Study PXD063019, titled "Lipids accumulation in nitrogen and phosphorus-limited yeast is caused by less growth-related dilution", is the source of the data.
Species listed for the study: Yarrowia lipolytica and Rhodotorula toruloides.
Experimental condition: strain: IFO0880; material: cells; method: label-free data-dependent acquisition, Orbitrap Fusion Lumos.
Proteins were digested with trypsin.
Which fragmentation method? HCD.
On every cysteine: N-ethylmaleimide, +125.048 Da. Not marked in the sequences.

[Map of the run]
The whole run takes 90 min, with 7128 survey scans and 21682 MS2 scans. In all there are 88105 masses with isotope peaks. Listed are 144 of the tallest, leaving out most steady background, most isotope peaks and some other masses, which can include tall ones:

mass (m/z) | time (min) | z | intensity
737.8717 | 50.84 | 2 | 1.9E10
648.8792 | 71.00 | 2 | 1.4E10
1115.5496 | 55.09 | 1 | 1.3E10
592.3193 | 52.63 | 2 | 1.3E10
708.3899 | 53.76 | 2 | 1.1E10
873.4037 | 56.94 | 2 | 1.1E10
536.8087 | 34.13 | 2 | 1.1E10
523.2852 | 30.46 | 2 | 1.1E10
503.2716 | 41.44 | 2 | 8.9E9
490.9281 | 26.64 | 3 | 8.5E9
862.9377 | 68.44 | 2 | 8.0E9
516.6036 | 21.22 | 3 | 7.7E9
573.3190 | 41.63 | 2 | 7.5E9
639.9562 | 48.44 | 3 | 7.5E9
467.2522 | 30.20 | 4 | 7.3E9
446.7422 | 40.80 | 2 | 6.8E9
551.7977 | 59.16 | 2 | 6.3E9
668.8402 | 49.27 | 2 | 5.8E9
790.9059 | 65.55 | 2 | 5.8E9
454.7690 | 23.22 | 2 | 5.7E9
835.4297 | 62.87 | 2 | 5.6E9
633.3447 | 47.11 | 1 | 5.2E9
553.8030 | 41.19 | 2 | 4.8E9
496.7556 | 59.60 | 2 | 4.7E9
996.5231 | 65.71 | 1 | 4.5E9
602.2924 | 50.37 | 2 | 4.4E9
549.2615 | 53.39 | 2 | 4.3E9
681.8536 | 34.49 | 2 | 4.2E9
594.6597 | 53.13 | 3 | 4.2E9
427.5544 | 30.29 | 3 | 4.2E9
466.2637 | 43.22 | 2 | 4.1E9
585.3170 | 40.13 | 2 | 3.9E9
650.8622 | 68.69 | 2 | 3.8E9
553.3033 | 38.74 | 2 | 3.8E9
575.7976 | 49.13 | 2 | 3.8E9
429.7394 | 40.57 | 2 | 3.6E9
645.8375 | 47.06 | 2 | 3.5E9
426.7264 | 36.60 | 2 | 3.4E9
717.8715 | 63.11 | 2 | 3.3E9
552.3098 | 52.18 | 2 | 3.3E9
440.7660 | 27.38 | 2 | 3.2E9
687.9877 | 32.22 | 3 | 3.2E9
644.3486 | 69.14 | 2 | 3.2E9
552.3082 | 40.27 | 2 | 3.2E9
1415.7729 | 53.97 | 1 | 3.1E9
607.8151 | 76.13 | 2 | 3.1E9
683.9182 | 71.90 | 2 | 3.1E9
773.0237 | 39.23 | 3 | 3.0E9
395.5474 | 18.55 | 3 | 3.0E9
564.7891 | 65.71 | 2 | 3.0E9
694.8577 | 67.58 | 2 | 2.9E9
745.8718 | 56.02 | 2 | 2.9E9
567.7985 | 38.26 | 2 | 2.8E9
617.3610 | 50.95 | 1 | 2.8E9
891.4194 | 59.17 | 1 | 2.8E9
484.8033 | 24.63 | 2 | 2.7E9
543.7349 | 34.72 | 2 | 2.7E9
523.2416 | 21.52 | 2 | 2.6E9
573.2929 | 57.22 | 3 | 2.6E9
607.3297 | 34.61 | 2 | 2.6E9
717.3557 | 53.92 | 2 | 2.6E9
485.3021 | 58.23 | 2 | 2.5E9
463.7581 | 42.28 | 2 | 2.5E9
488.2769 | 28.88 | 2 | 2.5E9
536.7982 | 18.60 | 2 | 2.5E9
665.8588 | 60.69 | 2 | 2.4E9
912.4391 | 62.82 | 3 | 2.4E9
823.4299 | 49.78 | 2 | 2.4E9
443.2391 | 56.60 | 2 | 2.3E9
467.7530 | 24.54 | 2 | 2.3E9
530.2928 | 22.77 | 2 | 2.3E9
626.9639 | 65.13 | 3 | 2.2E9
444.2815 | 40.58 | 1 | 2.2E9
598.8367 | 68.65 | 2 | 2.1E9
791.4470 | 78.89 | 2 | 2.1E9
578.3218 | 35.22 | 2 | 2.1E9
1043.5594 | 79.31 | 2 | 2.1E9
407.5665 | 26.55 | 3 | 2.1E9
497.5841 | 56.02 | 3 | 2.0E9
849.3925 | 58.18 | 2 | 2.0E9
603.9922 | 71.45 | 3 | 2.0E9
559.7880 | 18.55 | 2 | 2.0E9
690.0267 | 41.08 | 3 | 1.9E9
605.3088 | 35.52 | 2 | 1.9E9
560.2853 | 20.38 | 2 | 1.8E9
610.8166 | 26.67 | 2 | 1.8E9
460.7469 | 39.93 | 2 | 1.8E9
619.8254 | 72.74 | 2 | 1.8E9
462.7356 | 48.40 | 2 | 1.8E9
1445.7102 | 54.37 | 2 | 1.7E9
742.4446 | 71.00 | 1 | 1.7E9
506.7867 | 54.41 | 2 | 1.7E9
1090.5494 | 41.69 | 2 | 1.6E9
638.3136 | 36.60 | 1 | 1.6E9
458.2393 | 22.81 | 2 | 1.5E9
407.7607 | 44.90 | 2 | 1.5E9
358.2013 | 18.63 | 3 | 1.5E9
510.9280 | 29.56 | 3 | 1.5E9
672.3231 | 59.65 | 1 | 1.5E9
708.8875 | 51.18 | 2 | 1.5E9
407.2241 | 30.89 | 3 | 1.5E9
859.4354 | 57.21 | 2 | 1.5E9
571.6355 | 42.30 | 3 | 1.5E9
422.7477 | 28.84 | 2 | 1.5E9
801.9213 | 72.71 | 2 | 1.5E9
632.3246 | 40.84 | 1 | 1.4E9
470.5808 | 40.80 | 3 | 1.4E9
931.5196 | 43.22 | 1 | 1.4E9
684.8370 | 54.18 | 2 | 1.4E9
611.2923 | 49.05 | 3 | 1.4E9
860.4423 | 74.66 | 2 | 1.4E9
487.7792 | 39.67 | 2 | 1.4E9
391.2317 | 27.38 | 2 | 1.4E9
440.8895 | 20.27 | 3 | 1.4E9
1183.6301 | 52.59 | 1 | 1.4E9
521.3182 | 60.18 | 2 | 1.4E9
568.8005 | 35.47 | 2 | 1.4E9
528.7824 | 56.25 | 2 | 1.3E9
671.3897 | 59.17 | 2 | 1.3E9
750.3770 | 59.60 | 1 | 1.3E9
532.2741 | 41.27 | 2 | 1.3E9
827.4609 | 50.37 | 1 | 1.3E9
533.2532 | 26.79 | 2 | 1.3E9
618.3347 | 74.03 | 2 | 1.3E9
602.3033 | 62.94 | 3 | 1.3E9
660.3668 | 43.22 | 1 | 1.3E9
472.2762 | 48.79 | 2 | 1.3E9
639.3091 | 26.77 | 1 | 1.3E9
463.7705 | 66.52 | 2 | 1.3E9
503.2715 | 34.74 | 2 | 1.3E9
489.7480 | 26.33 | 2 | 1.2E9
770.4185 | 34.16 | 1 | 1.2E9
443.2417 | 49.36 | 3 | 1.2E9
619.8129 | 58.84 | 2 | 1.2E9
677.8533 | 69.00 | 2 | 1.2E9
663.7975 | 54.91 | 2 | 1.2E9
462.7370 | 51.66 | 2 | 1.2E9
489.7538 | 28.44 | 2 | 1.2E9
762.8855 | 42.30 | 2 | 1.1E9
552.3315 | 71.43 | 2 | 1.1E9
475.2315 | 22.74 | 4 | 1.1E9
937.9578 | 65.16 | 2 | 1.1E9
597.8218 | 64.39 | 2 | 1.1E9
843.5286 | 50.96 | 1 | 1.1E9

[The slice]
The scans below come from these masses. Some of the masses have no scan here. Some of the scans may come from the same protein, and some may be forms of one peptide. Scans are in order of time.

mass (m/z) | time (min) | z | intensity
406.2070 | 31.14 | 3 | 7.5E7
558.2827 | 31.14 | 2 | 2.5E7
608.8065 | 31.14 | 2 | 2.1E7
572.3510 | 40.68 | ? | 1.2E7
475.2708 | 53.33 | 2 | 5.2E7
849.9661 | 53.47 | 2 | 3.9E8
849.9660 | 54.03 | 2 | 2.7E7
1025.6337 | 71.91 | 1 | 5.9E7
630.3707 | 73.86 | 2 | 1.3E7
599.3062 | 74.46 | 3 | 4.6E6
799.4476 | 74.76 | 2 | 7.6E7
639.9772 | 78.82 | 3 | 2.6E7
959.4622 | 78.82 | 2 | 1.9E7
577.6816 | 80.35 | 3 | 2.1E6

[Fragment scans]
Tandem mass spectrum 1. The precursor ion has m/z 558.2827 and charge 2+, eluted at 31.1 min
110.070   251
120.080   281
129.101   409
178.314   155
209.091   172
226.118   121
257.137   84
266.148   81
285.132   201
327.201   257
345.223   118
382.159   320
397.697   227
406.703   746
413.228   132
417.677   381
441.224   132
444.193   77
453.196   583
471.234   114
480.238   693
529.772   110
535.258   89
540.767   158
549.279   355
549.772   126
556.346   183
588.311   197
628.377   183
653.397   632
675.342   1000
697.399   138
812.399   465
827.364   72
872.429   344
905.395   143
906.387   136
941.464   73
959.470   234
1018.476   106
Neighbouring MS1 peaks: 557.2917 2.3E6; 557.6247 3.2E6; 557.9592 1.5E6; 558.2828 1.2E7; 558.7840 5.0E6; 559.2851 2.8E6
Peak annotations: y3 at 345.223, y5 at 588.311, y6 at 675.342, y7 at 812.399, y7++ at 406.703, y8 at 959.470, y8++ at 480.238, y9++ at 529.772, b4 at 441.224, y7-H2O++ at 397.697, a2 at 129.101, a4 at 413.228, parent-H2O++ at 549.279, parent-NH3++ at 549.772, internal-FH-CO at 257.137, internal-FH at 285.132, internal-VFHS at 471.234, immonium H at 110.070, immonium F at 120.080
First choice: GVFHSNELGR (firm)
Source protein: RNA helicase (AAT19DRAFT_11595, A0A2S9ZW09)

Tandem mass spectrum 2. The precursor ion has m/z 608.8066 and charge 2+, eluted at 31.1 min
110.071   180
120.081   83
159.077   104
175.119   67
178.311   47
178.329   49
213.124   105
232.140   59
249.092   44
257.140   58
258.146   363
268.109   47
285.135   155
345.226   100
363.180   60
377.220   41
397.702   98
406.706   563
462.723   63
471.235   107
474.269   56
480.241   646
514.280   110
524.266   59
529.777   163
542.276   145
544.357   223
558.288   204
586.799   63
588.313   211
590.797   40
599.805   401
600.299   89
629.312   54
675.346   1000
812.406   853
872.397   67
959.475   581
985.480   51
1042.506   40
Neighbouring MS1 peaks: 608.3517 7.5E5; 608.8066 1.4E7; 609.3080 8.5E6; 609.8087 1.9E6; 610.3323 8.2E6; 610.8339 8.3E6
Compared with scan 1, the neutral mass is about 101.05 Da heavier. The two peak together, so the shorter may have broken off the longer in the ion source. Recurring here: that scan's y3, y5, y6, y7, y7++, y8, y8++ and y9++. Shifted by that mass: scan 1's b4 to 542.276 (b5 here).
Peak annotations: y1 at 175.119, y2 at 232.140, y3 at 345.226, y4 at 474.269, y5 at 588.313, y6 at 675.346, y7 at 812.406, y7++ at 406.706, y8 at 959.475, y8++ at 480.241, y9++ at 529.777, y10++ at 558.288, b2 at 159.077, b3 at 258.146, b5 at 542.276, b6 at 629.312, b8 at 872.397, b9 at 985.480, b10 at 1042.506, y7-H2O++ at 397.702, y8-H2O++ at 471.235, b5-H2O at 524.266, a5 at 514.280, parent-H2O++ at 599.805, parent-NH3++ at 600.299, internal-FH-CO at 257.140, internal-FH at 285.135, immonium H at 110.071, immonium F at 120.081
First choice: TGVFHSNELGR (firm)
Source protein: RNA helicase (AAT19DRAFT_11595, A0A2S9ZW09)

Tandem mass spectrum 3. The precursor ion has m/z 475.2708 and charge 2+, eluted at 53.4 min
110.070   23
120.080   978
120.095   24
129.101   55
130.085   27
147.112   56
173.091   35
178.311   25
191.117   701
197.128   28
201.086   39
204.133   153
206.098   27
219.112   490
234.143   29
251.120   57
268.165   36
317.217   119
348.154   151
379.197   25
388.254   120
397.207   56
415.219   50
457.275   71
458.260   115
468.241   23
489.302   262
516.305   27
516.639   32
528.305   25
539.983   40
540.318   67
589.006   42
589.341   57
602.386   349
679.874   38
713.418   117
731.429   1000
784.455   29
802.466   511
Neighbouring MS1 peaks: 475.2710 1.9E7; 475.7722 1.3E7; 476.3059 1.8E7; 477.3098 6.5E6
Peak annotations: y1 at 147.112, y2 at 204.133, y3 at 317.217, y4 at 388.254, y5 at 489.302, y6 at 602.386, y7 at 731.429, y8 at 802.466, b2 at 219.112, b3 at 348.154, y1-H2O at 129.101, y1-NH3 at 130.085, y7-H2O at 713.418, y8-H2O at 784.455, a2 at 191.117, internal-TA at 173.091, internal-AE at 201.086, internal-AELT at 415.219, immonium F at 120.080
First choice: FAELTALGK (firm)
Source protein: RNA helicase (AAT19DRAFT_11595, A0A2S9ZW09)

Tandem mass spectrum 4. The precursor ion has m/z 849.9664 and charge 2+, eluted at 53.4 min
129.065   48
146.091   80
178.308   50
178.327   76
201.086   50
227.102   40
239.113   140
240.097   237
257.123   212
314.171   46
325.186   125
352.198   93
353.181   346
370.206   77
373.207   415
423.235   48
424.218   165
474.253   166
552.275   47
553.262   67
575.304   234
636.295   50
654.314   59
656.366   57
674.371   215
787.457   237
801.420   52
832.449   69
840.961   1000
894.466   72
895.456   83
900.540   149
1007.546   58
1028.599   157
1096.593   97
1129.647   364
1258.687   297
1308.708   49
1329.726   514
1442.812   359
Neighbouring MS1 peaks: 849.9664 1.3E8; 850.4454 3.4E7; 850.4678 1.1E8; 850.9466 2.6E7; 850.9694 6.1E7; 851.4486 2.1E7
Peak annotations: y3 at 373.207, y4 at 474.253, y5 at 575.304, y6 at 674.371, y7 at 787.457, y8 at 900.540, y9 at 1028.599, y10 at 1129.647, y11 at 1258.687, y12 at 1329.726, y13 at 1442.812, b2 at 257.123, b3 at 370.206, y6-H2O at 656.366, b2-H2O at 239.113, b2-NH3 at 240.097, b3-H2O at 352.198, b3-NH3 at 353.181, b4-H2O at 423.235, b4-NH3 at 424.218, b5-H2O at 552.275, b5-NH3 at 553.262, b6-NH3 at 654.314, b8-H2O at 894.466, b8-NH3 at 895.456, b9-H2O at 1007.546, b12-H2O at 1308.708, parent-H2O++ at 840.961, internal-AE at 201.086, internal-PE at 227.102, internal-IAE at 314.171
First choice: QQIAETQIIVTTPEK (fair); else QQIAETQLLVTTPEK (speculative)
The I/L forms fit the peaks equally well.
Source protein: RNA helicase (AAT19DRAFT_11595, A0A2S9ZW09)

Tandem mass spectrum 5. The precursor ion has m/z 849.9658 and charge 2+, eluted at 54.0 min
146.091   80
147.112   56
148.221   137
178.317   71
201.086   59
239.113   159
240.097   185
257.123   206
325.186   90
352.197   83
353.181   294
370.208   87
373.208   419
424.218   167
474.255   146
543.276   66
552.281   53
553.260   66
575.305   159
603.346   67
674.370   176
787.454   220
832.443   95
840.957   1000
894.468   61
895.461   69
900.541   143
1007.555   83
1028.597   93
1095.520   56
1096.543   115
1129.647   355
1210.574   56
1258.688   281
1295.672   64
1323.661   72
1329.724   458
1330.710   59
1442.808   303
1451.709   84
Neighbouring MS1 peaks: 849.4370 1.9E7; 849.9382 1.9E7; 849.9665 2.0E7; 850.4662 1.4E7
Peak annotations: y1 at 147.112, y3 at 373.208, y4 at 474.255, y5 at 575.305, y6 at 674.370, y7 at 787.454, y8 at 900.541, y9 at 1028.597, y10 at 1129.647, y11 at 1258.688, y12 at 1329.724, y13 at 1442.808, b2 at 257.123, b3 at 370.208, b2-H2O at 239.113, b2-NH3 at 240.097, b3-H2O at 352.197, b3-NH3 at 353.181, b4-NH3 at 424.218, b5-H2O at 552.281, b5-NH3 at 553.260, b8-H2O at 894.468, b9-H2O at 1007.555, parent-H2O++ at 840.957, internal-AE at 201.086
First choice: QQIAETQIIVTTPEK (fair); else QQIAETQLLVTTPEK (speculative)
The I/L forms fit the peaks equally well.
Source protein: RNA helicase (AAT19DRAFT_11595, A0A2S9ZW09)

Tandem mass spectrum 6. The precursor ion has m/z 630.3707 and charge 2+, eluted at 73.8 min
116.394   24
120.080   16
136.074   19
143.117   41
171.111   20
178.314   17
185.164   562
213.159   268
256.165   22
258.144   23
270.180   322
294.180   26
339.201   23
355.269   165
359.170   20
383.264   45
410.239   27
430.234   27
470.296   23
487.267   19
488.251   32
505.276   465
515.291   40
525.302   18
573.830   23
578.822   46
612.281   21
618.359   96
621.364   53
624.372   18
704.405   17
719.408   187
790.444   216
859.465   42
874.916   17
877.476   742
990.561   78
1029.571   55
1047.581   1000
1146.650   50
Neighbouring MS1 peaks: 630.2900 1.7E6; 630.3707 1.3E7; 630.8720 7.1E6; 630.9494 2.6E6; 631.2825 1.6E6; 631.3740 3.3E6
Peak annotations: y2 at 294.180, y4 at 505.276, y5 at 618.359, y6 at 719.408, y7 at 790.444, y8 at 877.476, y9 at 990.561, y10 at 1047.581, y11 at 1146.650, y11++ at 573.830, b2 at 213.159, b3 at 270.180, b4 at 383.264, b5 at 470.296, y4-NH3 at 488.251, y8-H2O at 859.465, y8-H2O++ at 430.234, y9-NH3++ at 487.267, y10-H2O at 1029.571, y10-H2O++ at 515.291, b7-H2O at 624.372, a2 at 185.164, a4 at 355.269, parent-H2O++ at 621.364, internal-GL-CO at 143.117, internal-GL at 171.111, internal-GLS at 258.144, internal-PNF at 359.170, immonium F at 120.080
First choice: LVGLSATLPNFK (fair); else IVGLSATLPNFK (speculative)
The I/L forms fit the peaks equally well.
Source protein: RNA helicase (AAT19DRAFT_11595, A0A2S9ZW09)

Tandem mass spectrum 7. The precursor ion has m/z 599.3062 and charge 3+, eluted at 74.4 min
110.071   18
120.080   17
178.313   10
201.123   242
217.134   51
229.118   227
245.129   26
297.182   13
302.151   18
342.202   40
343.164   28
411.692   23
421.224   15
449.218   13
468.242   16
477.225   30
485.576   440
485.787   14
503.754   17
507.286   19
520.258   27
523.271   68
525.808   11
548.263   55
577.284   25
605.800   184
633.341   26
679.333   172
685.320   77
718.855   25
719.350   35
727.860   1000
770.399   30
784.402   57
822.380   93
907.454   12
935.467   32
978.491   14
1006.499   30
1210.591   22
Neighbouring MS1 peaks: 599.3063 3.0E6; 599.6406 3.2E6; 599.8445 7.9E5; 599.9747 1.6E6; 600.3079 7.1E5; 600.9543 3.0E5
Peak annotations: y4 at 477.225, y5 at 548.263, y6 at 685.320, y6++ at 343.164, y7 at 822.380, y7++ at 411.692, y8 at 935.467, y9 at 1006.499, y9++ at 503.754, y10++ at 577.284, y11 at 1210.591, y11++ at 605.800, y12++ at 679.333, y13++ at 727.860, y13+++ at 485.576, y14++ at 784.402, y14+++ at 523.271, b2 at 229.118, b3 at 342.202, y13-NH3++ at 719.350, a2 at 201.123, internal-PF-CO at 217.134, internal-PF at 245.129, internal-PFG at 302.151, internal-PFGF at 449.218, internal-PFGFA at 520.258, internal-PFGFAI at 633.341, immonium H at 110.071, immonium F at 120.080
First choice: DLLPFGFAIHHAGMNR (firm)
Source protein: RNA helicase (AAT19DRAFT_11595, A0A2S9ZW09)

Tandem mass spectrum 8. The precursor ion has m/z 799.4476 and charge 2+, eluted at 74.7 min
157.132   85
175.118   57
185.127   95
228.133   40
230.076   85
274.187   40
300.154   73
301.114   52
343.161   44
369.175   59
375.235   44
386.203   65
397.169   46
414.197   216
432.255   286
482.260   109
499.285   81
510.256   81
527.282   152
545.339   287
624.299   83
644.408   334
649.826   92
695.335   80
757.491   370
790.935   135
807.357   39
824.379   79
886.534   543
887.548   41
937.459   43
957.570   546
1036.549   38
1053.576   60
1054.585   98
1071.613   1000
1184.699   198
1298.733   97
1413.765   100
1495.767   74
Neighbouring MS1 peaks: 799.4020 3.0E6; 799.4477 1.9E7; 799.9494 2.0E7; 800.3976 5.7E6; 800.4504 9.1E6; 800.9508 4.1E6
Peak annotations: y1 at 175.118, y2 at 274.187, y3 at 375.235, y4 at 432.255, y5 at 545.339, y6 at 644.408, y7 at 757.491, y8 at 886.534, y9 at 957.570, y10 at 1071.613, y11 at 1184.699, y12 at 1298.733, y13 at 1413.765, b2 at 185.127, b3 at 300.154, b4 at 414.197, b5 at 527.282, y10-NH3 at 1054.585, b4-NH3 at 397.169, b5-NH3 at 510.256, b6-NH3 at 624.299, b7-NH3 at 695.335, b8-NH3 at 824.379, b9-NH3 at 937.459, a2 at 157.132, a4 at 386.203, a5 at 499.285, parent-NH3++ at 790.935, internal-NL at 228.133, internal-DN at 230.076, internal-ADN at 301.114, internal-DNL at 343.161
First choice: LADNLNAEIVLGTVR (firm)
Source protein: RNA helicase (AAT19DRAFT_11595, A0A2S9ZW09)

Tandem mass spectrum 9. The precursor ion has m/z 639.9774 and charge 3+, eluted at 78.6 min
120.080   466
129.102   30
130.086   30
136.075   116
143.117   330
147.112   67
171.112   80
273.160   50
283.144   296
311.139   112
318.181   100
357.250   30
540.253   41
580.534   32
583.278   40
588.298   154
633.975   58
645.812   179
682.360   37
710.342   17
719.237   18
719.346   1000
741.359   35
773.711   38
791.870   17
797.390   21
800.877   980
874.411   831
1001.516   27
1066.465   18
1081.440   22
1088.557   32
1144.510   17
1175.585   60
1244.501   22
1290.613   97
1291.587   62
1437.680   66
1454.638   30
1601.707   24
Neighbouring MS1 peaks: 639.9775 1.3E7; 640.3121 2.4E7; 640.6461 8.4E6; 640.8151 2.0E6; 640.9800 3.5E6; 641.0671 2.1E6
Peak annotations: y1 at 147.112, y3 at 357.250, y5 at 682.360, y7 at 1001.516, y8 at 1088.557, y9 at 1175.585, y9++ at 588.298, y10 at 1290.613, y10++ at 645.812, y11 at 1437.680, y11++ at 719.346, y12++ at 800.877, y13++ at 874.411, y13+++ at 583.278, b2 at 171.112, b3 at 318.181, y1-H2O at 129.102, y1-NH3 at 130.086, y11-H2O++ at 710.342, y12-H2O++ at 791.870, a2 at 143.117, parent-H2O+++ at 633.975, internal-FY-CO at 283.144, internal-FY at 311.139, immonium F at 120.080, immonium Y at 136.075
First choice: GLFYFDSSYRPCPLK (firm)
Source protein: RNA helicase (AAT19DRAFT_11595, A0A2S9ZW09)

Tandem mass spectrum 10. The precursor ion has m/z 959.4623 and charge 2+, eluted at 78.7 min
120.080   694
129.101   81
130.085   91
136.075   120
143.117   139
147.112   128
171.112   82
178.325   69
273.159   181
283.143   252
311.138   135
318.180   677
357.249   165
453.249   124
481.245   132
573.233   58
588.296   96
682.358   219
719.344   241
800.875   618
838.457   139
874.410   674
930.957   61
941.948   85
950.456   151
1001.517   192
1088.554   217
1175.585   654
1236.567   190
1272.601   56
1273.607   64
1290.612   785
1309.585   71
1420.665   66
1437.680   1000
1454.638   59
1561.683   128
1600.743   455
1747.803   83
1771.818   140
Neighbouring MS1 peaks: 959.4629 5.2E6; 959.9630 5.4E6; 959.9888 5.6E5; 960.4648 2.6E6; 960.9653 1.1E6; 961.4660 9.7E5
Same neutral mass as scan 9, at another charge and at about the same time. The peaks in common include that scan's y8, y9, y9++, y10, y11, y11++, y12++ and y13++.
Peak annotations: y1 at 147.112, y3 at 357.249, y5 at 682.358, y6 at 838.457, y7 at 1001.517, y8 at 1088.554, y9 at 1175.585, y9++ at 588.296, y10 at 1290.612, y11 at 1437.680, y11++ at 719.344, y12 at 1600.743, y12++ at 800.875, y13 at 1747.803, y13++ at 874.410, y14++ at 930.957, b2 at 171.112, b3 at 318.180, b4 at 481.245, b10 at 1236.567, b12 at 1561.683, b14 at 1771.818, y1-H2O at 129.101, y1-NH3 at 130.085, y10-H2O at 1272.601, y11-NH3 at 1420.665, a2 at 143.117, a4 at 453.249, parent-H2O++ at 950.456, internal-FY-CO at 283.143, internal-FY at 311.138, internal-FYFD at 573.233, immonium F at 120.080, immonium Y at 136.075, y10-H2O isotope at 1273.607
First choice: GLFYFDSSYRPCPLK (firm)
Source protein: RNA helicase (AAT19DRAFT_11595, A0A2S9ZW09)

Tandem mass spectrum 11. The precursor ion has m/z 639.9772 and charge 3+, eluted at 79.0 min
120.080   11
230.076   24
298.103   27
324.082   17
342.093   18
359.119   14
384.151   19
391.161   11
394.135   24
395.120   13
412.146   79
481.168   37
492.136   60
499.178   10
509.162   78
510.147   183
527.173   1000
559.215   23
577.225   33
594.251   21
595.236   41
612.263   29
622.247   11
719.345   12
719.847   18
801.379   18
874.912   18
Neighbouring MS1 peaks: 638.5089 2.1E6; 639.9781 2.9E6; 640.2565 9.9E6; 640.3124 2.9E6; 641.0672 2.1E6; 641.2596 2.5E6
Peak annotations: y11++ at 719.345, immonium F at 120.080, y11++ isotope at 719.847
First choice: GLFYFDSSYRPCPLK (tentative)
Source protein: RNA helicase (AAT19DRAFT_11595, A0A2S9ZW09), if the peptide is right

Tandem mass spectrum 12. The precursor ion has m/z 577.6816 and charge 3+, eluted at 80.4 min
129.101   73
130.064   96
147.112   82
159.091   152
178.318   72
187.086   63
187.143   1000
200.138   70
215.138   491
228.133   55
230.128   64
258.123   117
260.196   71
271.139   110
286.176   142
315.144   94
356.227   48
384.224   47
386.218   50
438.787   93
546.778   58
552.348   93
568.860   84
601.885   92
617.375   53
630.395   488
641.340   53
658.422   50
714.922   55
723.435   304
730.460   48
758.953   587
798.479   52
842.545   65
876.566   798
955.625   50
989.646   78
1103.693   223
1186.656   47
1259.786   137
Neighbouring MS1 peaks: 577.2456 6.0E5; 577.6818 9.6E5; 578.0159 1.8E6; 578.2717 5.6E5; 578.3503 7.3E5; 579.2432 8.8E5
Peak annotations: y1 at 147.112, y2 at 260.196, y3++ at 187.143, y8 at 876.566, y8++ at 438.787, y9 at 989.646, y10 at 1103.693, y10++ at 552.348, y11++ at 601.885, y12 at 1259.786, y12++ at 630.395, y13++ at 723.435, y14++ at 758.953, b2 at 215.138, b3 at 286.176, y1-H2O at 129.101, y13-NH3++ at 714.922, internal-NL-CO at 200.138, internal-NL at 228.133, internal-AW-CO at 230.128, internal-AW at 258.123, internal-GVN at 271.139, internal-AWG at 315.144, internal-GVNL at 384.224, internal-PAHVVI at 617.375, immonium W at 159.091
First choice: TLAWGVNLPAHVVIIK (firm)
Source protein: RNA helicase (AAT19DRAFT_11595, A0A2S9ZW09)

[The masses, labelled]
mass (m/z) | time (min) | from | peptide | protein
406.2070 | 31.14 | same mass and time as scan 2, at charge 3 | TGVFHSNELGR | RNA helicase (A0A2S9ZW09)
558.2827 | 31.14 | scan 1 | GVFHSNELGR | RNA helicase (A0A2S9ZW09)
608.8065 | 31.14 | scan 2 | TGVFHSNELGR | RNA helicase (A0A2S9ZW09)
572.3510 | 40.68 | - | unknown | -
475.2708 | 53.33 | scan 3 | FAELTALGK | RNA helicase (A0A2S9ZW09)
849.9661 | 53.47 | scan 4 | QQIAETQIIVTTPEK (I or L uncertain) | RNA helicase (A0A2S9ZW09)
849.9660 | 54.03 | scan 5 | QQIAETQIIVTTPEK (I or L uncertain) | RNA helicase (A0A2S9ZW09)
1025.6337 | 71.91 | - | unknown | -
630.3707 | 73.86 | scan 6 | LVGLSATLPNFK (I or L uncertain) | RNA helicase (A0A2S9ZW09)
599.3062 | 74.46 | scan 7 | DLLPFGFAIHHAGMNR | RNA helicase (A0A2S9ZW09)
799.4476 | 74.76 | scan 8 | LADNLNAEIVLGTVR | RNA helicase (A0A2S9ZW09)
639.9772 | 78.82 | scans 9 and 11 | GLFYFDSSYRPCPLK | RNA helicase (A0A2S9ZW09)
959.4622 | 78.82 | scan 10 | GLFYFDSSYRPCPLK | RNA helicase (A0A2S9ZW09)
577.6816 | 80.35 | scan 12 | TLAWGVNLPAHVVIIK | RNA helicase (A0A2S9ZW09)

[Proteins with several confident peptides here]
- Scans 1, 2, 3, 4, 5, 6, 7, 8, 9, 10 and 12: 9 peptides of RNA helicase (AAT19DRAFT_11595, A0A2S9ZW09). These scans cover residues 180-188, 621-635, 691-702, 715-729, 819-834, 857-872, 940-954 and 1019-1029 of its 2195 residues. Scan 11 may belong here too.